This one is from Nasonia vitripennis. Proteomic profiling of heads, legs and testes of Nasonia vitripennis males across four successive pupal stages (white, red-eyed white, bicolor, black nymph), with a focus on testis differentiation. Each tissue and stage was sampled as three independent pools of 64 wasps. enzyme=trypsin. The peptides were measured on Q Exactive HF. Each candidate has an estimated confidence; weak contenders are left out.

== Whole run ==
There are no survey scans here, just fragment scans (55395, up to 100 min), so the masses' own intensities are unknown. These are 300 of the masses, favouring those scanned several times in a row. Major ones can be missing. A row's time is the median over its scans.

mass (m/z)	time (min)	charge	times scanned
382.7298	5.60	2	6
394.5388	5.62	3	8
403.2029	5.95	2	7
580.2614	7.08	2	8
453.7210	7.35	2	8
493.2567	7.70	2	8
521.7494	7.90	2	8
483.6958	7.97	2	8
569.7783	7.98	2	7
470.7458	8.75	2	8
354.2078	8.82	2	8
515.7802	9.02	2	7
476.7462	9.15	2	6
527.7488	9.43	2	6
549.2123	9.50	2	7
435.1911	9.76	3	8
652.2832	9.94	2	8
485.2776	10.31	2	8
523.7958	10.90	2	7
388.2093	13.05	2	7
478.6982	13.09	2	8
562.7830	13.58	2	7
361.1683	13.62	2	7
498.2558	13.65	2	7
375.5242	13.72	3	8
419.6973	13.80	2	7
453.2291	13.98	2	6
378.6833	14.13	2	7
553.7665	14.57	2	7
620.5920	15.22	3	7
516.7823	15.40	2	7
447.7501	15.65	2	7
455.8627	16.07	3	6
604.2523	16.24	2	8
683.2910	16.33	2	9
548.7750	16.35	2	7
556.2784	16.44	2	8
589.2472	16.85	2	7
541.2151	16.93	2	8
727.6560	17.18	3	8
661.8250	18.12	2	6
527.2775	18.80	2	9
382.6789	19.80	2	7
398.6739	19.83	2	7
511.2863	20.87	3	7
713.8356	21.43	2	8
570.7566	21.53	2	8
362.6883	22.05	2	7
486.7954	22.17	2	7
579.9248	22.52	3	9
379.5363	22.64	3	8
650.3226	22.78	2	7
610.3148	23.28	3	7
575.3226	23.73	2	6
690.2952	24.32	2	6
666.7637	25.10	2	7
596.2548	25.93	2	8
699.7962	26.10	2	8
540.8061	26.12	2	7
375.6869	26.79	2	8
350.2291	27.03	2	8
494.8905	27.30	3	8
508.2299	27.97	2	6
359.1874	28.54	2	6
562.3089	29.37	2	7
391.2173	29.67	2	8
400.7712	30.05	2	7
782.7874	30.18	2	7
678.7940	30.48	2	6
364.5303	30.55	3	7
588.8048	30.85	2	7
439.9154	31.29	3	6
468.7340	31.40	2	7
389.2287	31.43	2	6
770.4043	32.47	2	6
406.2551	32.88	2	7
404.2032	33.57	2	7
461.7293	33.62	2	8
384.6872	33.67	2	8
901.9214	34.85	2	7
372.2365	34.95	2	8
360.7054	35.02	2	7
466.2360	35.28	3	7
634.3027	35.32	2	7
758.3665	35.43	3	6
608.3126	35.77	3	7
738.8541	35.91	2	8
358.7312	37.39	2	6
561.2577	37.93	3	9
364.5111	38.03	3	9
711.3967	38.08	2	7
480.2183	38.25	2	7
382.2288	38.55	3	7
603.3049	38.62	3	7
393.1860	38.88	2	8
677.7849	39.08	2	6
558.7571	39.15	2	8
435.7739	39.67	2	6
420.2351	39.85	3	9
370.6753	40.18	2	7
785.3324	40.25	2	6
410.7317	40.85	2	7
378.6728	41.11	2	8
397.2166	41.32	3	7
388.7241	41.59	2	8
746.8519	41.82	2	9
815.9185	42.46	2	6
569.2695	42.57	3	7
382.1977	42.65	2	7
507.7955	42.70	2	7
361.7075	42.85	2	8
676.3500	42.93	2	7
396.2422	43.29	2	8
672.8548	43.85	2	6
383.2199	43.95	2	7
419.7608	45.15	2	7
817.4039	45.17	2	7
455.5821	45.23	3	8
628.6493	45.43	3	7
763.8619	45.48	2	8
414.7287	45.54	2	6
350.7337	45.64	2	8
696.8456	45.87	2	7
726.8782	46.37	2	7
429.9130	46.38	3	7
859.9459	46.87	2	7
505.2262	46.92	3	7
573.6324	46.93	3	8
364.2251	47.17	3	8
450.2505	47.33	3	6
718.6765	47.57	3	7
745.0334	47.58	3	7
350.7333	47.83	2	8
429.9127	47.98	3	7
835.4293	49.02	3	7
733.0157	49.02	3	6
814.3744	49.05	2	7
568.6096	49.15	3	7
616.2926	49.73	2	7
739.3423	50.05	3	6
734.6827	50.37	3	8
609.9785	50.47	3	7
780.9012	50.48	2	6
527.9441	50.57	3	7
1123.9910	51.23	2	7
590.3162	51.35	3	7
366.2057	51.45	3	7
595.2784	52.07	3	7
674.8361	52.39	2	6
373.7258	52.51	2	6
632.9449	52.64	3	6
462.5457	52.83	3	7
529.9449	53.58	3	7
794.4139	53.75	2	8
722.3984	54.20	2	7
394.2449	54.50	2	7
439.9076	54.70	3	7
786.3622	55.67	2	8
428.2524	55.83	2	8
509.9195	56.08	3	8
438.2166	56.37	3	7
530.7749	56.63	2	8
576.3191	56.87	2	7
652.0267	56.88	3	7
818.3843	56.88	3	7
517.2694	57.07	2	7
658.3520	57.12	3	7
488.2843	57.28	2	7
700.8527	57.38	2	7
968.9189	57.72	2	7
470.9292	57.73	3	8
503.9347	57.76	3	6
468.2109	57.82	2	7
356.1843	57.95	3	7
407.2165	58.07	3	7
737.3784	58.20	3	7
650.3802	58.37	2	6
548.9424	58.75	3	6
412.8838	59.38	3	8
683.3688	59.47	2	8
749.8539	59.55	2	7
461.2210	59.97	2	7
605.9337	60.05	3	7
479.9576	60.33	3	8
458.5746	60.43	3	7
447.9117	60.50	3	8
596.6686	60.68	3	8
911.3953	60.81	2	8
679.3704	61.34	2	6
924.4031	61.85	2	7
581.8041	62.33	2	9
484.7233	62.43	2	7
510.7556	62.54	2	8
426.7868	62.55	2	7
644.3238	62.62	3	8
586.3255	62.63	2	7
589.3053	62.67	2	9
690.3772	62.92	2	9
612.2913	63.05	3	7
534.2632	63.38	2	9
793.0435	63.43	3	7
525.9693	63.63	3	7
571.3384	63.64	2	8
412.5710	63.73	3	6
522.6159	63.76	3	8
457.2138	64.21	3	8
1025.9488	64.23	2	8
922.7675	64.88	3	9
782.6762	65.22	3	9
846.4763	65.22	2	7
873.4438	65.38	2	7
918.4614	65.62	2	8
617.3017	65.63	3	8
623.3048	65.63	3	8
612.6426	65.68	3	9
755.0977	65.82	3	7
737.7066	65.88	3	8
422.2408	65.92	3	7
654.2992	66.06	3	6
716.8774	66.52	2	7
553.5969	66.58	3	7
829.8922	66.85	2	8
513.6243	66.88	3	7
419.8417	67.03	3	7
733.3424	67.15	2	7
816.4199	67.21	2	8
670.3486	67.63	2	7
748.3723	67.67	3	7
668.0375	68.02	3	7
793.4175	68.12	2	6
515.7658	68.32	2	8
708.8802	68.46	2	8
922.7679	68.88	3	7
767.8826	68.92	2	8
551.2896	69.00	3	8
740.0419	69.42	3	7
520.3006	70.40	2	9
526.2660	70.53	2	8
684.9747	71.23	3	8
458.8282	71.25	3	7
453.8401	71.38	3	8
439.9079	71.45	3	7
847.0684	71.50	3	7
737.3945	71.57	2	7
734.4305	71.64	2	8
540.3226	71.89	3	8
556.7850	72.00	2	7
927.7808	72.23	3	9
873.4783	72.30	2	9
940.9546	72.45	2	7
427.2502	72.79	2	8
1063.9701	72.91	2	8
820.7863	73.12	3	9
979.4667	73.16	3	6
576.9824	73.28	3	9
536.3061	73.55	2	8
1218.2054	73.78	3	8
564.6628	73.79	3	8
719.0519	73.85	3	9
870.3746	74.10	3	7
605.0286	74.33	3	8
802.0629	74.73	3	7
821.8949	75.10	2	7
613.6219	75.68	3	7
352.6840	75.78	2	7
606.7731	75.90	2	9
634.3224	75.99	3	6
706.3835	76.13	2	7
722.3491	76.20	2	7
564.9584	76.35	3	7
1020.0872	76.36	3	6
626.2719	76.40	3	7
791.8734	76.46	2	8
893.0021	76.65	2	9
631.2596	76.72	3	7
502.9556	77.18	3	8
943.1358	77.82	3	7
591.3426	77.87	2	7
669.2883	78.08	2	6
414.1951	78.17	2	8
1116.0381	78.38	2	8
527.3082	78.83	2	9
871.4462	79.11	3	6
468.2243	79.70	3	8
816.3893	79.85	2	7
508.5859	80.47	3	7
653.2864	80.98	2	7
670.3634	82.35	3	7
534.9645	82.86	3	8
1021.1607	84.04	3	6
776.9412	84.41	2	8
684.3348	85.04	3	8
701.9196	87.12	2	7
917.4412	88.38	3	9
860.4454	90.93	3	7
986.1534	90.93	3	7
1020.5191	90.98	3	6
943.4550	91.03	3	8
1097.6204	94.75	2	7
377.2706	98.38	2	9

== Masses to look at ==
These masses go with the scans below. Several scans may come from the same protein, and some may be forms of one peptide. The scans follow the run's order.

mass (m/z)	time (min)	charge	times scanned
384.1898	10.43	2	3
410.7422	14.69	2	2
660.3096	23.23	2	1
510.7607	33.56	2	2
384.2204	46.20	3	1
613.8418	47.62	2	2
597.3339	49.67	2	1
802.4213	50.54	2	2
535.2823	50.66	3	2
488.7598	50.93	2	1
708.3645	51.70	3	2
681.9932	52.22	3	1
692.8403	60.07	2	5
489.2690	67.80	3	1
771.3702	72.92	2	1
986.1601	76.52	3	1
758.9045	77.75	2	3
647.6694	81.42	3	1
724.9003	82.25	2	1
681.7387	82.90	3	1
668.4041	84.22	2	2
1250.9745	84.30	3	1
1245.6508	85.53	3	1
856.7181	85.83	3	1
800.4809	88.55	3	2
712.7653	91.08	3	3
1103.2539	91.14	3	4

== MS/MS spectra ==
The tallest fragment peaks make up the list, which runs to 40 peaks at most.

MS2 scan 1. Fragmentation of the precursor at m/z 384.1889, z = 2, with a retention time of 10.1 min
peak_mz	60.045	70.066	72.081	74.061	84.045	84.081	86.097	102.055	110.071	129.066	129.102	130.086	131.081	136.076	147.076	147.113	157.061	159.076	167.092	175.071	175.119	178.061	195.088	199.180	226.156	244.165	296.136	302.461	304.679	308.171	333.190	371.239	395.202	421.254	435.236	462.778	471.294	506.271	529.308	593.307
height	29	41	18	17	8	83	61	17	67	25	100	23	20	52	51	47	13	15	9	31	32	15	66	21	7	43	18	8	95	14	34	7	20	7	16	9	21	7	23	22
Peak annotations: 60.05 (a1), 86.10 (Imm-L/I), 147.08 (a2), 157.06 (b2-H2O), 175.07 (b2), 175.12 (y1), 371.24 (y3-CH4SO), 435.24 (y3), 506.27 (y4), 529.31 (y5-CH4SO), 593.31 (y5)
Possible sequences:
1. SSSALM(ox)R | 98%
From: TATA-binding protein interacting (TIP20) domain-containing protein (A0A7M7G789)

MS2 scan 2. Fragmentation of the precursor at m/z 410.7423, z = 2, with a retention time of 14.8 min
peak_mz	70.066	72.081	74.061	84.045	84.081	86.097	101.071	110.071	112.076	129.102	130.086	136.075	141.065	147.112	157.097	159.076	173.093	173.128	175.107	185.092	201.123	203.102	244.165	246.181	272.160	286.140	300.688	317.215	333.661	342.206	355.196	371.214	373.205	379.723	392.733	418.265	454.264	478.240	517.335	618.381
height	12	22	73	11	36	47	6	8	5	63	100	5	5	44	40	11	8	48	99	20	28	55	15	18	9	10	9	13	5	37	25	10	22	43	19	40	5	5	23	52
Peak annotations: 72.08 (Imm-V), 74.06 (a1), 84.08 (Imm-K-NH3), 129.10 (y1-H2O), 130.09 (y1-NH3), 147.11 (y1), 173.09 (internal-TA), 175.11 (a2), 185.09 (b2-H2O), 201.12 (y4-NH3++), 203.10 (b2), 246.18 (y2), 272.16 (internal-VTA), 286.14 (b3-H2O), 300.69 (y6-H2O++), 317.22 (y3), 373.21 (internal-TVTA), 418.27 (y4), 517.34 (y5), 618.38 (y6)
Possible sequences:
1. TTTVTAVK | 99%
From: TATA-binding protein interacting (TIP20) domain-containing protein (A0A7M7G789)

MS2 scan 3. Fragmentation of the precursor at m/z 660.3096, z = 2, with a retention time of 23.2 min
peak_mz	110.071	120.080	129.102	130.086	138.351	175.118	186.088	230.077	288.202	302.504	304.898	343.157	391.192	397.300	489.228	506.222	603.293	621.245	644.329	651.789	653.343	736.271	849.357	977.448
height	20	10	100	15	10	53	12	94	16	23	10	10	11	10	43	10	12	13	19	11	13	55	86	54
Peak annotations: 175.12 (y1), 230.08 (b2), 343.16 (b3), 391.19 (y3), 489.23 (y8++), 506.22 (y4), 621.25 (y5), 651.79 (p-NH3++), 736.27 (y6), 849.36 (y7), 977.45 (y8)
Possible sequences:
1. DNIKLDDDSER | 99%
From: TATA-binding protein interacting (TIP20) domain-containing protein (A0A7M7G789)

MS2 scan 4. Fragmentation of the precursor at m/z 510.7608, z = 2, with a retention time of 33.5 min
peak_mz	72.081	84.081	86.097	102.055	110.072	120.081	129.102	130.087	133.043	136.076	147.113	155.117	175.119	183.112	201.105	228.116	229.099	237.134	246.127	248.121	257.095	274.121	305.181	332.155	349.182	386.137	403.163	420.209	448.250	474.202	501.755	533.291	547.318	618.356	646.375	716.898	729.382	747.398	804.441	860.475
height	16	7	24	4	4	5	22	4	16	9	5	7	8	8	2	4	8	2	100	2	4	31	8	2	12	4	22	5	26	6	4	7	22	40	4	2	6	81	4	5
Peak annotations: 72.08 (Imm-V), 86.10 (Imm-L/I), 102.06 (Imm-E), 133.04 (a1), 175.12 (y1), 246.13 (a2), 274.12 (b2), 332.16 (y3-NH3), 349.18 (y3), 403.16 (b3), 448.25 (y4), 474.20 (b4), 501.76 (p-H2O++), 547.32 (y5), 618.36 (y6), 729.38 (y7-H2O), 747.40 (y7), 860.48 (y8)
Possible sequences:
1. C(cam)LEAVVSSR | 99%
From: TATA-binding protein interacting (TIP20) domain-containing protein (A0A7M7G789)
Likely co-fragmented peptide: VKVHYTGTLLDGTK [z=3] - 147.11 (y1), 305.18 (y3), 420.21 (y4), 533.29 (y5), 646.38 (y6), 804.44 (y8)

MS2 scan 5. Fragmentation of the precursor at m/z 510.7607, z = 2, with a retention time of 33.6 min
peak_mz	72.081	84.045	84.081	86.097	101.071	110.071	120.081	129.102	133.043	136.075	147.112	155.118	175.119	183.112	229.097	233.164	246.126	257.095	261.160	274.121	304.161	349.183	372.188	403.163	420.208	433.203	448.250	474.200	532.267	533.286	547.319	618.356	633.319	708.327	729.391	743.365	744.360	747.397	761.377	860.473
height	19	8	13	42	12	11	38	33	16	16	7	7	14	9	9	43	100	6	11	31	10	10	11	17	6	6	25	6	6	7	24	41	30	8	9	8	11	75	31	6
Same precursor as scan 4 and at about the same time. Recurring here: that scan's b3, b4, y1, y3, y4, y5, y6 and y7.
Peak annotations: 72.08 (Imm-V), 84.05 (Imm-E-H2O), 86.10 (Imm-L/I), 133.04 (a1), 175.12 (y1), 246.13 (a2), 274.12 (b2), 349.18 (y3), 403.16 (b3), 448.25 (y4), 474.20 (b4), 547.32 (y5), 618.36 (y6), 729.39 (y7-H2O), 747.40 (y7)
Possible sequences:
1. C(cam)LEAVVSSR | 99%
From: TATA-binding protein interacting (TIP20) domain-containing protein (A0A7M7G789)

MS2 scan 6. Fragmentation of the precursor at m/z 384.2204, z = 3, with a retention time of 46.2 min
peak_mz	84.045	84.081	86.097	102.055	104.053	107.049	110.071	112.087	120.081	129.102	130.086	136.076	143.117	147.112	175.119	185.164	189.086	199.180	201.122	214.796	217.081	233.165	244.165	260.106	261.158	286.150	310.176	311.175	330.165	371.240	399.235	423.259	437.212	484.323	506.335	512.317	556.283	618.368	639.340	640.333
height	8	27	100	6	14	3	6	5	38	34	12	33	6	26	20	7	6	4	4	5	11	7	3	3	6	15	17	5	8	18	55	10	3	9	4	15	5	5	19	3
Peak annotations: 84.05 (Imm-E-H2O), 84.08 (Imm-K-NH3), 86.10 (Imm-L/I), 102.06 (Imm-E), 112.09 (Imm-R-NH3), 129.10 (y1-H2O), 130.09 (y1-NH3), 136.08 (Imm-Y), 147.11 (y1), 189.09 (internal-SE-CO), 201.12 (internal-LS), 217.08 (internal-SE), 286.15 (b2), 310.18 (y2), 330.17 (internal-LSE), 371.24 (a3), 399.24 (b3), 423.26 (y3), 484.32 (a4), 512.32 (b4), 639.34 (y5)
Possible sequences:
1. RELLSELYK | 99%
From: TATA-binding protein interacting (TIP20) domain-containing protein (A0A7M7G789)

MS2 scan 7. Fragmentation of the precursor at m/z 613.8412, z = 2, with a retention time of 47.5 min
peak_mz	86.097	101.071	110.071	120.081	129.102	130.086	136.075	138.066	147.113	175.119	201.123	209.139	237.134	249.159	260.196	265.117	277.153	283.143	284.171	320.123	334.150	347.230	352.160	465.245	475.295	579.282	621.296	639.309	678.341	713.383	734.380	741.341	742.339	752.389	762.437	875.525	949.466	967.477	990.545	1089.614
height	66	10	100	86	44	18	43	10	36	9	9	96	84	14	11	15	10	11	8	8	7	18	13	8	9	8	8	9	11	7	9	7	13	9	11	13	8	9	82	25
Peak annotations: 86.10 (Imm-L/I), 101.07 (Imm-Q), 110.07 (Imm-H), 129.10 (y1-H2O), 130.09 (y1-NH3), 147.11 (y1), 201.12 (internal-LS), 209.14 (a2), 237.13 (b2), 260.20 (y2), 334.15 (b3-H2O), 347.23 (y3), 352.16 (b3), 465.25 (b4), 621.30 (b6-H2O), 639.31 (b6), 734.38 (b7-H2O), 752.39 (b7), 762.44 (y7), 875.53 (y8), 949.47 (b9-H2O), 967.48 (b9), 990.55 (y9), 1089.61 (y10)
Possible sequences:
1. HVDLSSIQSLK | 99%
From: TATA-binding protein interacting (TIP20) domain-containing protein (A0A7M7G789)

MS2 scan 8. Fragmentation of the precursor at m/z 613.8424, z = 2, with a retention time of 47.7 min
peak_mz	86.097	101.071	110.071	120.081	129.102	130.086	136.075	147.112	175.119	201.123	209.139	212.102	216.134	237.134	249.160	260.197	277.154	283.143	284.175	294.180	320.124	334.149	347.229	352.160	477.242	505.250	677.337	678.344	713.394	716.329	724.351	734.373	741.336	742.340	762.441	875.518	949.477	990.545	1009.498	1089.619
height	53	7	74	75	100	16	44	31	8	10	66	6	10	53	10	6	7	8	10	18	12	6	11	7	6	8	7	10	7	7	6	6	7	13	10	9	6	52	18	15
Same precursor as scan 7 and at about the same time. Recurring here: scan 7's b3, y1, y2, y3, y7, y8, y9 and y10.
Peak annotations: 86.10 (Imm-L/I), 101.07 (Imm-Q), 110.07 (Imm-H), 129.10 (y1-H2O), 130.09 (y1-NH3), 147.11 (y1), 201.12 (internal-LS), 209.14 (a2), 237.13 (b2), 260.20 (y2), 334.15 (b3-H2O), 347.23 (y3), 352.16 (b3), 762.44 (y7), 875.52 (y8), 949.48 (b9-H2O), 990.55 (y9), 1089.62 (y10)
Possible sequences:
1. HVDLSSIQSLK | 99%
From: TATA-binding protein interacting (TIP20) domain-containing protein (A0A7M7G789)

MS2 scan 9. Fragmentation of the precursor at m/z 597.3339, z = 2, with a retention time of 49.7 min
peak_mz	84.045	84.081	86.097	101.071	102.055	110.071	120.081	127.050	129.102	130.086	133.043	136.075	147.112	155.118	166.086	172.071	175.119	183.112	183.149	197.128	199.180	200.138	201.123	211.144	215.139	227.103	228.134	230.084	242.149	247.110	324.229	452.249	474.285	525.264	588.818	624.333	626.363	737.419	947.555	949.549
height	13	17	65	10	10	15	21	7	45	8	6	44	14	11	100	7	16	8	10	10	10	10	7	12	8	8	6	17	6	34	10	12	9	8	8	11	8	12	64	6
Peak annotations: 84.05 (Imm-Q-NH3), 84.08 (Imm-K-NH3), 86.10 (Imm-L/I), 101.07 (Imm-Q), 129.10 (y1-H2O), 130.09 (y1-NH3), 136.08 (Imm-Y), 147.11 (y1), 183.11 (b2-CH4SO), 247.11 (b2), 324.23 (internal-PLI), 474.29 (y8++), 525.26 (y4), 588.82 (p-NH3++), 624.33 (y5), 737.42 (y6), 947.56 (y8)
Possible sequences:
1. VM(ox)PLIVQYSK | 99%
From: TATA-binding protein interacting (TIP20) domain-containing protein (A0A7M7G789)

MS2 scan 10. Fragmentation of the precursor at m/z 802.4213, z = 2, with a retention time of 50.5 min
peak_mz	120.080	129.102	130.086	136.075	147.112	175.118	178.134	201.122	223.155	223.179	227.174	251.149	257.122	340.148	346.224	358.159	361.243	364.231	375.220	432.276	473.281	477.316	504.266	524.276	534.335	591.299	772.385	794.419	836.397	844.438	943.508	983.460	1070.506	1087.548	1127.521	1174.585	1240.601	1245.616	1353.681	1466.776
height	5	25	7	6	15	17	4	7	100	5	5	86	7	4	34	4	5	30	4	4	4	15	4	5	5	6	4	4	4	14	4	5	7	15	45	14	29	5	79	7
Peak annotations: 120.08 (Imm-F), 129.10 (y1-H2O), 130.09 (y1-NH3), 147.11 (y1), 223.16 (a2), 227.17 (internal-II), 251.15 (b2), 340.15 (internal-EEV-H2O), 346.22 (b3-H2O), 358.16 (internal-EEV), 364.23 (b3), 375.22 (y3), 477.32 (b4), 504.27 (y4), 534.34 (b5), 591.30 (y5), 836.40 (y8), 983.46 (y9), 1070.51 (y10), 1127.52 (y11), 1240.60 (y12), 1353.68 (y13), 1466.78 (y14)
Possible sequences:
1. HIILGSFSSASEEVK | 99%
From: TATA-binding protein interacting (TIP20) domain-containing protein (A0A7M7G789)

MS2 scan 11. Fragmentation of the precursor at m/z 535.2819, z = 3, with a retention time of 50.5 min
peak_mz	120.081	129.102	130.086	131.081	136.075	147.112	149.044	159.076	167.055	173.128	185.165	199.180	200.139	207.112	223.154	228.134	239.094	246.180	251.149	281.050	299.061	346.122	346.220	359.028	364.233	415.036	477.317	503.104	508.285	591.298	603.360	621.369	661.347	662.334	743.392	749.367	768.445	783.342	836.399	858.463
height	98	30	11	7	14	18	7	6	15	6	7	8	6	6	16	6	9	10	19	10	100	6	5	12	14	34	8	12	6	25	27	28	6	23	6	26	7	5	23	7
The same neutral mass as scan 10, at another charge and at about the same time. Shared peaks include that scan's b2, b3, b4, y1, y5 and y8.
Peak annotations: 120.08 (Imm-F), 129.10 (y1-H2O), 130.09 (y1-NH3), 131.08 (internal-SA-CO), 147.11 (y1), 159.08 (internal-SA), 223.15 (a2), 246.18 (y2), 251.15 (b2), 346.12 (internal-SEE), 346.22 (b3-H2O), 364.23 (b3), 477.32 (b4), 591.30 (y5), 603.36 (b6-H2O), 621.37 (b6), 662.33 (y6), 749.37 (y7), 768.45 (b7), 836.40 (y8)
Possible sequences:
1. HIILGSFSSASEEVK | 99%
From: TATA-binding protein interacting (TIP20) domain-containing protein (A0A7M7G789)

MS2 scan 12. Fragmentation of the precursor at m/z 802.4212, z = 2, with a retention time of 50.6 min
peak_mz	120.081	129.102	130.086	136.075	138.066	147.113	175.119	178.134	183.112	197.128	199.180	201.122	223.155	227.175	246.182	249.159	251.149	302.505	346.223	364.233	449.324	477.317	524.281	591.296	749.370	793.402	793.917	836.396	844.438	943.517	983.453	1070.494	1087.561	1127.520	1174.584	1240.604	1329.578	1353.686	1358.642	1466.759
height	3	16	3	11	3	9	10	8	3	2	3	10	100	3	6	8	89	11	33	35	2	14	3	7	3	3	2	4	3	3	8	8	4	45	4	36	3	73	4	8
Same precursor as scan 10 and at about the same time. Shared peaks include scan 10's y5, y8, y9, y10, y11, y12, y13 and y14.
Peak annotations: 120.08 (Imm-F), 129.10 (y1-H2O), 130.09 (y1-NH3), 147.11 (y1), 199.18 (internal-II-CO), 223.16 (a2), 227.18 (internal-II), 246.18 (y2), 251.15 (b2), 346.22 (b3-H2O), 364.23 (b3), 449.32 (a4), 477.32 (b4), 591.30 (y5), 749.37 (y7), 793.40 (p-H2O++), 836.40 (y8), 983.45 (y9), 1070.49 (y10), 1127.52 (y11), 1240.60 (y12), 1353.69 (y13), 1358.64 (b13), 1466.76 (y14)
Possible sequences:
1. HIILGSFSSASEEVK | 99%
From: TATA-binding protein interacting (TIP20) domain-containing protein (A0A7M7G789)

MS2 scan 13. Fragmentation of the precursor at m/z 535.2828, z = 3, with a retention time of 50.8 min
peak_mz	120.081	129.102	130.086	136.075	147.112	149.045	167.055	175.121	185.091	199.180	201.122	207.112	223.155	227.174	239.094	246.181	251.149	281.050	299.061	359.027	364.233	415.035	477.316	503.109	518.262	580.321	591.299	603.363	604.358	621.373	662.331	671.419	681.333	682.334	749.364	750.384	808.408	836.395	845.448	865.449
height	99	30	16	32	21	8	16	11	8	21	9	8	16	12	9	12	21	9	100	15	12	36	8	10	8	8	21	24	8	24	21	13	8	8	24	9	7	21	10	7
The same neutral mass as scan 12, at another charge and at about the same time. Shared peaks include that scan's b2, b3, b4, y1, y2, y5, y7 and y8.
Peak annotations: 120.08 (Imm-F), 129.10 (y1-H2O), 130.09 (y1-NH3), 147.11 (y1), 199.18 (internal-II-CO), 223.16 (a2), 227.17 (internal-II), 246.18 (y2), 251.15 (b2), 364.23 (b3), 477.32 (b4), 591.30 (y5), 603.36 (b6-H2O), 621.37 (b6), 662.33 (y6), 749.36 (y7), 836.40 (y8)
Possible sequences:
1. HIILGSFSSASEEVK | 99%
From: TATA-binding protein interacting (TIP20) domain-containing protein (A0A7M7G789)

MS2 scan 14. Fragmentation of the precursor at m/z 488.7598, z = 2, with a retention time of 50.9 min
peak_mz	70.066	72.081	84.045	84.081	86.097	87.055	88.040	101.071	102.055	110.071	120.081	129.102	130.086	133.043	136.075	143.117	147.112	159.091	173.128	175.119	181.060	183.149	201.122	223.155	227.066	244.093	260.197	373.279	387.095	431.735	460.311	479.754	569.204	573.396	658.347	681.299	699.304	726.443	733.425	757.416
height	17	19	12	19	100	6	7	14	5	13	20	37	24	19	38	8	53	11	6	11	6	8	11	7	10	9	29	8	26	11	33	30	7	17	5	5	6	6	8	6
Peak annotations: 84.05 (Imm-Q-NH3), 84.08 (Imm-K-NH3), 86.10 (Imm-L/I), 88.04 (Imm-D), 101.07 (a1), 129.10 (y1-H2O), 130.09 (y1-NH3), 133.04 (Imm-C(cam)), 147.11 (y1), 173.13 (internal-LS-CO), 201.12 (internal-LS), 227.07 (b2-NH3), 244.09 (b2), 260.20 (y2), 373.28 (y3), 387.10 (b3-NH3), 460.31 (y4), 479.75 (p-H2O++), 573.40 (y5), 733.43 (y6)
Possible sequences:
1. QDC(cam)LSLLK | 99%
From: TATA-binding protein interacting (TIP20) domain-containing protein (A0A7M7G789)

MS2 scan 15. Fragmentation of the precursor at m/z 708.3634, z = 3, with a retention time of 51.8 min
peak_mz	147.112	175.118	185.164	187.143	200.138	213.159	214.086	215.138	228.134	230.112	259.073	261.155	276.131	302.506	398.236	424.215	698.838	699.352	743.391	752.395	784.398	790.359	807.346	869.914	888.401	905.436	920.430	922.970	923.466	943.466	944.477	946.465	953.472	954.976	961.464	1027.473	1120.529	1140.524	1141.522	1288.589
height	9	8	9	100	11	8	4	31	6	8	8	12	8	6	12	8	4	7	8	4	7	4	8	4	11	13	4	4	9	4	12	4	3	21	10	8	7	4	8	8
Peak annotations: 147.11 (y1), 185.16 (internal-IV-CO), 187.14 (a2), 213.16 (internal-IV), 215.14 (b2), 261.16 (y2), 424.22 (y3), 752.40 (y6), 869.91 (y15++), 905.44 (y16++), 922.97 (b17-H2O++), 923.47 (b17-NH3++), 946.47 (y17-NH3++), 953.47 (y8), 954.98 (y17++), 1288.59 (y11)
Possible sequences:
1. TIVALSHLM(ox)TSSNSQLYNK | 99%
From: TATA-binding protein interacting (TIP20) domain-containing protein (A0A7M7G789)

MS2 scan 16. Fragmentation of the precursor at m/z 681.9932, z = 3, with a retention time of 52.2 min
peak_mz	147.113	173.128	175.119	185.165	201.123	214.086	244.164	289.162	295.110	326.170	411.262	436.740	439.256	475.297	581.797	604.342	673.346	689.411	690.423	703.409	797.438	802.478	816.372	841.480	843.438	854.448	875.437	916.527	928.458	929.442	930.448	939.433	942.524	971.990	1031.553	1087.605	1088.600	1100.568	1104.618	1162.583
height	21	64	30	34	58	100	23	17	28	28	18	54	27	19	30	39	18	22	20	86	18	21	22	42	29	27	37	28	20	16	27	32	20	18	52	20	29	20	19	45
Peak annotations: 147.11 (y1), 295.11 (b2), 841.48 (y7-NH3), 843.44 (y15-CH4SO++), 875.44 (y15++), 1088.60 (y9)
Possible sequences:
1. FM(ox)ATNDLM(ox)TELQKDNIK | 60%
2. other | 40%
From: TATA-binding protein interacting (TIP20) domain-containing protein (A0A7M7G789), if the peptide is right

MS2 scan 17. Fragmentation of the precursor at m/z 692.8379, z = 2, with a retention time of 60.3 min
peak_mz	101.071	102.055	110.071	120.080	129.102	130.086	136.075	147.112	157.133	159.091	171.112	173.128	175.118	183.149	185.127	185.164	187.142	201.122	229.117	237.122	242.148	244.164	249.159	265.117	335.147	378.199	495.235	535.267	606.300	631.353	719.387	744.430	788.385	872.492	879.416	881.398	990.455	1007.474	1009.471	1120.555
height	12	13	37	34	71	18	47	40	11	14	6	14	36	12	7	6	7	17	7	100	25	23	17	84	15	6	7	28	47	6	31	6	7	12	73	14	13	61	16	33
Peak annotations: 101.07 (Imm-Q), 136.08 (Imm-Y), 157.13 (internal-IA-CO), 173.13 (internal-SI-CO), 175.12 (y1), 185.13 (internal-IA), 201.12 (internal-SI), 237.12 (a2), 242.15 (internal-IQ), 265.12 (b2), 335.15 (y2), 378.20 (b3), 495.24 (y8-H2O++), 535.27 (y4), 606.30 (y5), 719.39 (y6), 879.42 (y7), 990.46 (y8-NH3), 1007.47 (y8), 1120.56 (y9)
Possible sequences:
1. TYIQC(cam)IASIC(cam)R | 99%
From: TATA-binding protein interacting (TIP20) domain-containing protein (A0A7M7G789)

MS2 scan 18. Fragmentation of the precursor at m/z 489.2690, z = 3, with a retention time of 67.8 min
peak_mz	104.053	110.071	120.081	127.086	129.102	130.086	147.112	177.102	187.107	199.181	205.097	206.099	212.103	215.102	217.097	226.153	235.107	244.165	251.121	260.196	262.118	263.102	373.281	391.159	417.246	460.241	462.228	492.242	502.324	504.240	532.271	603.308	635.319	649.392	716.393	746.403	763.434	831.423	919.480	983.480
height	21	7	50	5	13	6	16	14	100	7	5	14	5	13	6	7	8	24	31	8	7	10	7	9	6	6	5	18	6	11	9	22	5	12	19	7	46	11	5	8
Peak annotations: 110.07 (Imm-H), 129.10 (y1-H2O), 130.09 (y1-NH3), 147.11 (y1), 199.18 (a2), 462.23 (y4)
Possible sequences:
1. LLDHLLEGLSNNK | 60%
2. NPFANVKM(ox)SSILK isolated at M+1 | 15%
3. other | 25%
More than one peptide fits the precursor and some of the fragments.
From: TATA-binding protein interacting (TIP20) domain-containing protein (A0A7M7G789), if the peptide is right

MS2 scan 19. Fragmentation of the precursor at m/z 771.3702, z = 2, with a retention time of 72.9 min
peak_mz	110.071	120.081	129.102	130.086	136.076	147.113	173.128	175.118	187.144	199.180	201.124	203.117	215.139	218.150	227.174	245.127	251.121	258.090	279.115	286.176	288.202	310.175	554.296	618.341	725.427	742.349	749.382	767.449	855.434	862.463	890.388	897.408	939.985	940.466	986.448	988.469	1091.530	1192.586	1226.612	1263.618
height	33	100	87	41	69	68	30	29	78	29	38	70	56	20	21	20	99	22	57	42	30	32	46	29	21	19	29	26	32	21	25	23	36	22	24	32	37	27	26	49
Peak annotations: 120.08 (Imm-F), 129.10 (y1-H2O), 130.09 (y1-NH3), 147.11 (y1), 251.12 (a2), 279.12 (b2), 618.34 (y5), 749.38 (y6), 862.46 (y7), 1091.53 (y9), 1192.59 (y10), 1263.62 (y11)
Possible sequences:
1. FMATNDLMTELQK | 99%
From: TATA-binding protein interacting (TIP20) domain-containing protein (A0A7M7G789)

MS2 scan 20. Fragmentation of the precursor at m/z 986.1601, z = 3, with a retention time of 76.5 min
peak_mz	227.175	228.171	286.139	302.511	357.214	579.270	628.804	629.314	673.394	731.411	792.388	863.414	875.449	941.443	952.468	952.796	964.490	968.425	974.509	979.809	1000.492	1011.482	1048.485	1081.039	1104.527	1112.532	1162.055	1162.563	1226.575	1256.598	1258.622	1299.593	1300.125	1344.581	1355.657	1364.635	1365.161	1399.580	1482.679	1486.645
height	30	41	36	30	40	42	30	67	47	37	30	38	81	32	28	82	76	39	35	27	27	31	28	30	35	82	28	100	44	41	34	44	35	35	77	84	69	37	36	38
Peak annotations: 228.17 (b2), 286.14 (internal-VDA), 357.21 (b3), 673.39 (y5), 731.41 (b6), 875.45 (y7), 952.47 (y24+++), 952.80 (y24+++ M+1), 974.51 (y8), 979.81 (p-NH3+++), 1104.53 (y9-NH3), 1112.53 (y19++), 1162.06 (y20++), 1162.56 (y20++ M+1), 1355.66 (y23-NH3++), 1482.68 (y12)
Possible sequences:
1. VKEFQVETIVDALC(cam)SNM(ox)VSDKEQLR isolated at M+2 | 80%
2. VKEFQVETIVDALC(cam)SN(deam)M(ox)VSDKEQLR isolated at M+1 | 10%
3. other | 10%
Deamidation and a 13C precursor both add about 1 Da.
From: TATA-binding protein interacting (TIP20) domain-containing protein (A0A7M7G789)

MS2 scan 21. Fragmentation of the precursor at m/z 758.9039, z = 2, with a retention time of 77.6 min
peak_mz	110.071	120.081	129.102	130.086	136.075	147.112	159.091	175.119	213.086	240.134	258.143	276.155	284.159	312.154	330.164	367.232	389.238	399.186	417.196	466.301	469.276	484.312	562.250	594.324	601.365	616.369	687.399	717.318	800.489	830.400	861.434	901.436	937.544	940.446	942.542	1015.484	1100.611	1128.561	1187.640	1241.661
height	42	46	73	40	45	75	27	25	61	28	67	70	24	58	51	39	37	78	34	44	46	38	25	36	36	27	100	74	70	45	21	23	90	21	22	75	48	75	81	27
Peak annotations: 110.07 (Imm-H), 129.10 (y1-H2O), 130.09 (y1-NH3), 136.08 (Imm-Y), 147.11 (y1), 213.09 (b2-H2O), 258.14 (y2-H2O), 276.16 (y2), 312.15 (b3-H2O), 330.16 (b3), 389.24 (y3), 399.19 (b4-H2O), 417.20 (b4), 469.28 (y8++), 484.31 (y4-H2O), 562.25 (b5-H2O), 594.32 (y10++), 616.37 (y5), 687.40 (y6), 717.32 (b6), 800.49 (y7), 830.40 (b7), 901.44 (b8), 937.54 (y8), 1015.48 (b9), 1100.61 (y9), 1128.56 (b10), 1187.64 (y10), 1241.66 (b11)
Possible sequences:
1. (ac)-TSVSYHIANLLEK | 99%
From: TATA-binding protein interacting (TIP20) domain-containing protein (A0A7M7G789)

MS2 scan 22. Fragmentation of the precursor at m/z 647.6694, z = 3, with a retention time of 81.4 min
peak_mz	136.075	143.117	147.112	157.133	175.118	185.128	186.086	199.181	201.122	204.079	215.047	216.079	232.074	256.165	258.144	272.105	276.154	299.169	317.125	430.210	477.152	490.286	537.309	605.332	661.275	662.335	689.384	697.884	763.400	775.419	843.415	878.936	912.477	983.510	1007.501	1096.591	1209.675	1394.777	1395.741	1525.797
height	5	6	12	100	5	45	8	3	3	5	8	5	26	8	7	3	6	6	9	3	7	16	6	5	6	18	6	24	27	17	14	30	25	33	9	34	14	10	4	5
Peak annotations: 147.11 (y1), 157.13 (a2), 185.13 (b2), 186.09 (internal-GQ), 204.08 (internal-AC(cam)-CO), 232.07 (internal-AC(cam)), 256.17 (b3), 258.14 (y2-H2O), 276.15 (y2), 299.17 (internal-GQI), 317.13 (internal-MGQ), 430.21 (internal-MGQI), 490.29 (y4), 662.34 (y6), 697.88 (y13++), 763.40 (y14++), 775.42 (y7), 843.42 (y15++), 878.94 (y16++), 912.48 (y8), 983.51 (y9), 1096.59 (y10), 1209.68 (y11), 1525.80 (y14)
Possible sequences:
1. AIAC(cam)MGQIIAHLGDTLEK | 99%
From: TATA-binding protein interacting (TIP20) domain-containing protein (A0A7M7G789)

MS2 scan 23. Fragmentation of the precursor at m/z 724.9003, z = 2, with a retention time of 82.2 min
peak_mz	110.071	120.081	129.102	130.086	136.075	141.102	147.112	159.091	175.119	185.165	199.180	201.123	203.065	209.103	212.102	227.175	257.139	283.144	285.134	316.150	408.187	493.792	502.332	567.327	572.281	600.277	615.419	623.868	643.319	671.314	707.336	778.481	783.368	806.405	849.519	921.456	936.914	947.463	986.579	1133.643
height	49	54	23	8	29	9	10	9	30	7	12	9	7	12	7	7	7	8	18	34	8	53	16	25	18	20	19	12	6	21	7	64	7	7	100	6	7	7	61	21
Peak annotations: 110.07 (Imm-H), 120.08 (Imm-F), 136.08 (Imm-Y), 175.12 (y1), 199.18 (internal-LL-CO), 203.07 (b2), 209.10 (internal-HA), 227.18 (internal-LL), 257.14 (internal-FH-CO), 285.13 (internal-FH), 316.15 (b3), 493.79 (y8++), 502.33 (y4), 567.33 (y9++), 572.28 (a5), 600.28 (b5), 615.42 (y5), 623.87 (y10++), 643.32 (a6), 671.31 (b6), 778.48 (y6), 849.52 (y7), 947.46 (b8), 986.58 (y8), 1133.64 (y9)
Possible sequences:
1. SDIFHAYITLLR | 99%
From: TATA-binding protein interacting (TIP20) domain-containing protein (A0A7M7G789)

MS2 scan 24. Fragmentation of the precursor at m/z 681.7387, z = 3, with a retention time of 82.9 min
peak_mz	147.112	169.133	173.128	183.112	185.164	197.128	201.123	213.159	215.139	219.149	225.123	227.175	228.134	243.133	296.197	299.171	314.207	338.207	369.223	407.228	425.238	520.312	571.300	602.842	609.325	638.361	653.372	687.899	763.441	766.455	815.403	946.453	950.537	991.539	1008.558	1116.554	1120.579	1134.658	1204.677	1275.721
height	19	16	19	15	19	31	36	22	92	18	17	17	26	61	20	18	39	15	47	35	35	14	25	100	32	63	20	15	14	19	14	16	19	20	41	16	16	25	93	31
Peak annotations: 147.11 (y1), 169.13 (internal-PV-CO), 173.13 (internal-LS-CO), 183.11 (internal-LS-H2O), 185.16 (internal-LV-CO), 197.13 (internal-PV), 201.12 (internal-LS), 213.16 (internal-LV), 215.14 (a2), 225.12 (b2-H2O), 227.18 (internal-LL), 243.13 (b2), 296.20 (internal-LLS-H2O), 314.21 (internal-LLS), 338.21 (b3-H2O), 425.24 (b4-H2O), 602.84 (y10++), 638.36 (y11++), 653.37 (y5), 687.90 (y12++), 766.46 (y6), 991.54 (y8-NH3), 1008.56 (y8), 1204.68 (y10), 1275.72 (y11)
Possible sequences:
1. ELLSLLVAPVNQIQQLHK | 90%
From: TATA-binding protein interacting (TIP20) domain-containing protein (A0A7M7G789)

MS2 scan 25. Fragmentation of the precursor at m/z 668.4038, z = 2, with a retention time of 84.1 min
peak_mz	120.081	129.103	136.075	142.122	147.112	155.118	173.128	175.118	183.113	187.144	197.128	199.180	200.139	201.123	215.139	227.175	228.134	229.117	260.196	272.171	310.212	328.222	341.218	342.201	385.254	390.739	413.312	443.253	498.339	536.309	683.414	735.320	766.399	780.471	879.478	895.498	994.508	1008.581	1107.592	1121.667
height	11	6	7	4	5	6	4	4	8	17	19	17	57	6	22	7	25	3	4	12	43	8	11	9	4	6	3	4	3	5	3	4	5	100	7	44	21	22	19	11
Peak annotations: 175.12 (y1), 187.14 (a2), 197.13 (b2-H2O), 199.18 (internal-LI-CO), 201.12 (internal-ID-CO), 215.14 (b2), 227.18 (internal-LI), 229.12 (internal-ID), 272.17 (y2), 310.21 (b3-H2O), 328.22 (b3), 342.20 (internal-LID), 385.25 (y3), 390.74 (y7++), 498.34 (y4), 683.41 (y6), 780.47 (y7), 895.50 (y8), 1008.58 (y9), 1121.67 (y10)
Possible sequences:
1. LTLIDPANLLPR | 99%
From: TATA-binding protein interacting (TIP20) domain-containing protein (A0A7M7G789)
Likely co-fragmented peptide: NLIDLTEFEIK [z=2] - 147.11 (y1), 228.13 (b2), 260.20 (y2), 341.22 (b3), 536.31 (y4), 766.40 (y6), 879.48 (y7), 994.51 (y8), 1107.59 (y9)

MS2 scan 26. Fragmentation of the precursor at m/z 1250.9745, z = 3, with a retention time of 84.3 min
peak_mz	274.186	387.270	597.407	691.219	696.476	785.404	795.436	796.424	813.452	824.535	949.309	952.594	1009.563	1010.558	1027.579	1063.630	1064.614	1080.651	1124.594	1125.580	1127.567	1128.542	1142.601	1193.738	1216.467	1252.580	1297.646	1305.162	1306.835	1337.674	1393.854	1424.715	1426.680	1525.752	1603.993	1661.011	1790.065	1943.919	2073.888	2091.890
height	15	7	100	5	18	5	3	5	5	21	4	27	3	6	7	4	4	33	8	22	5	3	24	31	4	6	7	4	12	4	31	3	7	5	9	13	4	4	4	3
Peak annotations: 274.19 (y2), 387.27 (y3), 597.41 (y5), 691.22 (internal-PDSM(ox)ED), 696.48 (y6), 795.44 (b8-H2O), 796.42 (b8-NH3), 813.45 (b8), 824.54 (y7), 952.59 (y8), 1009.56 (b10-H2O), 1010.56 (b10-NH3), 1027.58 (b10), 1063.63 (y9-NH3), 1080.65 (y9), 1124.59 (b11-H2O), 1125.58 (b11-NH3), 1142.60 (b11), 1193.74 (y10), 1305.16 (y23++), 1393.85 (y12), 1603.99 (y14), 1661.01 (y15), 1790.07 (y16), 2073.89 (b19-NH3)
Possible sequences:
1. QTKPTTGVTLDPDSM(ox)EDEEGPISLLQQQVPLIVR | 90%
From: TATA-binding protein interacting (TIP20) domain-containing protein (A0A7M7G789)

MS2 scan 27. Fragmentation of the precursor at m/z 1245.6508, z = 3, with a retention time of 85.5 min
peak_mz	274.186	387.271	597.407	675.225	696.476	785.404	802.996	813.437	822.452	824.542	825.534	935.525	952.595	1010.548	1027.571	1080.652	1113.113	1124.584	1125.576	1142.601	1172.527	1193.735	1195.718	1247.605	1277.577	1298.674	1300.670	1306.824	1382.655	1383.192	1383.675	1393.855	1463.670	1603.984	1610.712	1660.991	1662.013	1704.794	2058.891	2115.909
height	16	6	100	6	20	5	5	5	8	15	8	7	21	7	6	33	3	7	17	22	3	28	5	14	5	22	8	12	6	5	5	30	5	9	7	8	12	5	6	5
Against scan 26, this peptide measures about 15.97 Da lighter. Recurring here: that scan's y6, y7, y8, y9, y10, y12, y14 and y15.
Peak annotations: 274.19 (y2), 387.27 (y3), 597.41 (y5), 675.23 (internal-PDSMED), 696.48 (y6), 813.44 (b8), 824.54 (y7), 952.60 (y8), 1010.55 (b10-NH3), 1027.57 (b10), 1080.65 (y9), 1124.58 (b11-H2O), 1125.58 (b11-NH3), 1142.60 (b11), 1193.74 (y10), 1306.82 (y11), 1393.86 (y12), 1603.98 (y14), 1660.99 (y15)
Possible sequences:
1. QTKPTTGVTLDPDSMEDEEGPISLLQQQVPLIVR | 90%
From: TATA-binding protein interacting (TIP20) domain-containing protein (A0A7M7G789)

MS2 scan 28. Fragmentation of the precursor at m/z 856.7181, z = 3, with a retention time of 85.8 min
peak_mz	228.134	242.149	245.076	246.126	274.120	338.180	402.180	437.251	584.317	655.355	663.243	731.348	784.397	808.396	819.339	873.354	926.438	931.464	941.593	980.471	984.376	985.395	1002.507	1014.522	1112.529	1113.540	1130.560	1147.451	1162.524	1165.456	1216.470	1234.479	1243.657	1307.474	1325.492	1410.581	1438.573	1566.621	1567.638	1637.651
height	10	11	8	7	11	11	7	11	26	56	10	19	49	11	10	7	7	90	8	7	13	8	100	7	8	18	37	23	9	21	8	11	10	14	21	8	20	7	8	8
Peak annotations: 242.15 (internal-LQ), 245.08 (b2), 246.13 (internal-C(cam)L-CO), 274.12 (internal-C(cam)L), 338.18 (y2), 402.18 (internal-C(cam)LQ), 437.25 (y3), 584.32 (y4), 655.36 (y5), 663.24 (b10++), 784.40 (y6), 819.34 (b13++), 873.35 (b7), 926.44 (y14++), 931.46 (y7), 984.38 (b8-H2O), 1002.51 (y8), 1113.54 (y9-NH3), 1130.56 (y9), 1147.45 (b9-H2O), 1162.52 (y18++), 1165.46 (b9), 1243.66 (y10), 1307.47 (b10-H2O), 1325.49 (b10), 1410.58 (a11), 1438.57 (b11), 1566.62 (b12), 1637.65 (b13)
Possible sequences:
1. EDDDELREYC(cam)LQAFEAFVYR | 99%
From: TATA-binding protein interacting (TIP20) domain-containing protein (A0A7M7G789)

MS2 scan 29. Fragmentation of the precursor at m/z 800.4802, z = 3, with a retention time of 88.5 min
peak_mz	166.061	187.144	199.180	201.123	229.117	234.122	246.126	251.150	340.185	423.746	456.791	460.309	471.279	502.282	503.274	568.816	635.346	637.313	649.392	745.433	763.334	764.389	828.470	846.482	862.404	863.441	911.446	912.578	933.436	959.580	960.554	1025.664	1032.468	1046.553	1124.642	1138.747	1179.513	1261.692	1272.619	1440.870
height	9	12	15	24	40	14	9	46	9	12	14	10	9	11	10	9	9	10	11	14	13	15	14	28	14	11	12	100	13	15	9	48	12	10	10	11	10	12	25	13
Peak annotations: 201.12 (internal-IS), 251.15 (b2), 340.19 (internal-LPE), 423.75 (b8++), 456.79 (y8++), 460.31 (y4), 471.28 (b9-H2O++), 745.43 (b7), 828.47 (b8-H2O), 846.48 (b8), 912.58 (y8), 959.58 (b9), 1025.66 (y9), 1138.75 (y10), 1261.69 (b12), 1440.87 (y13)
Possible sequences:
1. LHPVALNTISTNILPEILTLVK | 90%
From: TATA-binding protein interacting (TIP20) domain-containing protein (A0A7M7G789)

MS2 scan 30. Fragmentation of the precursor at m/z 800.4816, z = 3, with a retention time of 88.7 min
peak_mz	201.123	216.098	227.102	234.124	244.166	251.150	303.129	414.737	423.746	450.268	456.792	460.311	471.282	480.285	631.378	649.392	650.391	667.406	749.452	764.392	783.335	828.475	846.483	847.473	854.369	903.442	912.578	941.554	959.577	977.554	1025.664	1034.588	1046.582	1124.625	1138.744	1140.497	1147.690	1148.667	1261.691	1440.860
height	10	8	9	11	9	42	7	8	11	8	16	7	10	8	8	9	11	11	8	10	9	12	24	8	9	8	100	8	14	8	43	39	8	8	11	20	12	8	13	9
Same precursor as scan 29 and at about the same time. Shared peaks include that scan's b9, b12, y4, y8, y8++, y9, y10 and y13.
Peak annotations: 201.12 (internal-IS), 216.10 (internal-NT), 227.10 (internal-PE), 251.15 (b2), 303.13 (internal-STN), 414.74 (b8-H2O++), 423.75 (b8++), 456.79 (y8++), 460.31 (y4), 471.28 (b9-H2O++), 480.29 (b9++), 667.41 (internal-PEILTL), 828.48 (b8-H2O), 846.48 (b8), 912.58 (y8), 941.55 (y17++), 959.58 (b9), 1025.66 (y9), 1046.58 (b10), 1138.74 (y10), 1261.69 (b12), 1440.86 (y13)
Possible sequences:
1. LHPVALNTISTNILPEILTLVK | 90%
From: TATA-binding protein interacting (TIP20) domain-containing protein (A0A7M7G789)
Likely co-fragmented peptide: EHSDSNIAASAGLLGDLVTVFGVK [z=3] - 450.27 (y4), 650.39 (y6), 749.45 (y7), 854.37 (b8), 1034.59 (y10), 1140.50 (b12)

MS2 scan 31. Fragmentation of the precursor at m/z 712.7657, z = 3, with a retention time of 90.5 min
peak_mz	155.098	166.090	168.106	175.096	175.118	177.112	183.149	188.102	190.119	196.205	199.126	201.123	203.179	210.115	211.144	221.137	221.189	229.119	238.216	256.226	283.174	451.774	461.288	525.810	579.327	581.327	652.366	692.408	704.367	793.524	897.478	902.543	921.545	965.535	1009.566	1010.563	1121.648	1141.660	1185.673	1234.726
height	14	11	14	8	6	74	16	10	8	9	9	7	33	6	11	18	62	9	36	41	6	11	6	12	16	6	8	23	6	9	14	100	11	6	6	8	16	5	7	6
Peak annotations: 175.12 (y1), 201.12 (a2), 229.12 (b2), 451.77 (y8++), 461.29 (b8++), 525.81 (b9++), 579.33 (y5), 581.33 (internal-PILQE), 652.37 (internal-PILQEA), 692.41 (y6), 793.52 (b7), 902.54 (y8), 1121.65 (b10), 1234.73 (b11)
Possible sequences:
1. IDLKPILQEAIPILGSFLR | 99%
From: TATA-binding protein interacting (TIP20) domain-containing protein (A0A7M7G789)

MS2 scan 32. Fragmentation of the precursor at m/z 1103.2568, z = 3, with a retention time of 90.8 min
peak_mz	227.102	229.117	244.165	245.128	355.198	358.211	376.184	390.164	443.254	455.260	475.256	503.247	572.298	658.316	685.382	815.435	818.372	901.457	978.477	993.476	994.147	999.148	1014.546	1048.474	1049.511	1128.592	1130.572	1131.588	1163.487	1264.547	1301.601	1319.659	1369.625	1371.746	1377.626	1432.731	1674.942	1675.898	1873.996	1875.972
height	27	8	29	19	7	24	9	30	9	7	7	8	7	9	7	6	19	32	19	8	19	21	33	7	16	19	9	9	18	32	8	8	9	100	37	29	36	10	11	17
Peak annotations: 227.10 (internal-PE), 244.17 (y2), 245.13 (internal-PF), 355.20 (y3-NH3), 358.21 (internal-LPF), 390.16 (internal-PEY), 443.25 (y4), 503.25 (internal-LPEY), 572.30 (y5), 685.38 (y6), 815.44 (y14-H2O++), 901.46 (y8), 978.48 (b10), 1014.55 (y9), 1049.51 (b11), 1130.57 (b12-H2O), 1131.59 (b12-NH3), 1319.66 (b14), 1371.75 (y12), 1432.73 (b15), 1874.00 (y16)
Possible sequences:
1. SAASYTLGNIAVGNLPEYLPFILSEIEAQPK isolated at M+2 | 90%
From: TATA-binding protein interacting (TIP20) domain-containing protein (A0A7M7G789)

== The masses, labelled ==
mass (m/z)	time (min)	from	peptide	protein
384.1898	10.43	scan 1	SSSALM(ox)R	TATA-binding protein interacting (TIP20) domain-containing protein (A0A7M7G789)
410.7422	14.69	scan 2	TTTVTAVK	TATA-binding protein interacting (TIP20) domain-containing protein (A0A7M7G789)
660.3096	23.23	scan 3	DNIKLDDDSER	TATA-binding protein interacting (TIP20) domain-containing protein (A0A7M7G789)
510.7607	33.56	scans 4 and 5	C(cam)LEAVVSSR	TATA-binding protein interacting (TIP20) domain-containing protein (A0A7M7G789)
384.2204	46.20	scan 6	RELLSELYK	TATA-binding protein interacting (TIP20) domain-containing protein (A0A7M7G789)
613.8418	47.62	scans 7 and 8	HVDLSSIQSLK	TATA-binding protein interacting (TIP20) domain-containing protein (A0A7M7G789)
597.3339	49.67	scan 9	VM(ox)PLIVQYSK	TATA-binding protein interacting (TIP20) domain-containing protein (A0A7M7G789)
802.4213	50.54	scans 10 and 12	HIILGSFSSASEEVK	TATA-binding protein interacting (TIP20) domain-containing protein (A0A7M7G789)
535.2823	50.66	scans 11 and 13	HIILGSFSSASEEVK	TATA-binding protein interacting (TIP20) domain-containing protein (A0A7M7G789)
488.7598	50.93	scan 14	QDC(cam)LSLLK	TATA-binding protein interacting (TIP20) domain-containing protein (A0A7M7G789)
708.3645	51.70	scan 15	TIVALSHLM(ox)TSSNSQLYNK	TATA-binding protein interacting (TIP20) domain-containing protein (A0A7M7G789)
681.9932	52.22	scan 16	FM(ox)ATNDLM(ox)TELQKDNIK (uncertain)	TATA-binding protein interacting (TIP20) domain-containing protein (A0A7M7G789), if the peptide is right
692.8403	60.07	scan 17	TYIQC(cam)IASIC(cam)R	TATA-binding protein interacting (TIP20) domain-containing protein (A0A7M7G789)
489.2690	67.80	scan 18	LLDHLLEGLSNNK (uncertain)	TATA-binding protein interacting (TIP20) domain-containing protein (A0A7M7G789), if the peptide is right
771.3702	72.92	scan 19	FMATNDLMTELQK	TATA-binding protein interacting (TIP20) domain-containing protein (A0A7M7G789)
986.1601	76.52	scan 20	VKEFQVETIVDALC(cam)SNM(ox)VSDKEQLR isolated at M+2 (uncertain)	TATA-binding protein interacting (TIP20) domain-containing protein (A0A7M7G789)
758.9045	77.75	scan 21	(ac)-TSVSYHIANLLEK	TATA-binding protein interacting (TIP20) domain-containing protein (A0A7M7G789)
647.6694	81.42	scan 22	AIAC(cam)MGQIIAHLGDTLEK	TATA-binding protein interacting (TIP20) domain-containing protein (A0A7M7G789)
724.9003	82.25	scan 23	SDIFHAYITLLR	TATA-binding protein interacting (TIP20) domain-containing protein (A0A7M7G789)
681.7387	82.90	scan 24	ELLSLLVAPVNQIQQLHK	TATA-binding protein interacting (TIP20) domain-containing protein (A0A7M7G789)
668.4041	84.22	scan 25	LTLIDPANLLPR	TATA-binding protein interacting (TIP20) domain-containing protein (A0A7M7G789)
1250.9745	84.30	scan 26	QTKPTTGVTLDPDSM(ox)EDEEGPISLLQQQVPLIVR	TATA-binding protein interacting (TIP20) domain-containing protein (A0A7M7G789)
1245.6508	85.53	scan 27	QTKPTTGVTLDPDSMEDEEGPISLLQQQVPLIVR	TATA-binding protein interacting (TIP20) domain-containing protein (A0A7M7G789)
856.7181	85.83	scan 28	EDDDELREYC(cam)LQAFEAFVYR	TATA-binding protein interacting (TIP20) domain-containing protein (A0A7M7G789)
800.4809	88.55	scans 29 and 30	LHPVALNTISTNILPEILTLVK	TATA-binding protein interacting (TIP20) domain-containing protein (A0A7M7G789)
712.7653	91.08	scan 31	IDLKPILQEAIPILGSFLR	TATA-binding protein interacting (TIP20) domain-containing protein (A0A7M7G789)
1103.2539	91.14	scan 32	SAASYTLGNIAVGNLPEYLPFILSEIEAQPK isolated at M+2	TATA-binding protein interacting (TIP20) domain-containing protein (A0A7M7G789)

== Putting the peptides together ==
- Scans 1, 2, 3, 4, 5, 6, 7, 8, 9, 10, 11, 12, 13, 14, 15, 17, 19, 20, 21, 22, 23, 24, 25, 26, 27, 28, 29, 30, 31 and 32: 23 peptides of TATA-binding protein interacting (TIP20) domain-containing protein (A0A7M7G789). These scans cover residues 2-14, 24-47, 79-103, 193-211, 231-241, 254-283, 357-374, 393-438, 453-460, 590-607, 643-661, 723-744, 775-792, 846-902, 961-972 and 979-993 of its 1236 residues. Scans 16 and 18 may belong here too.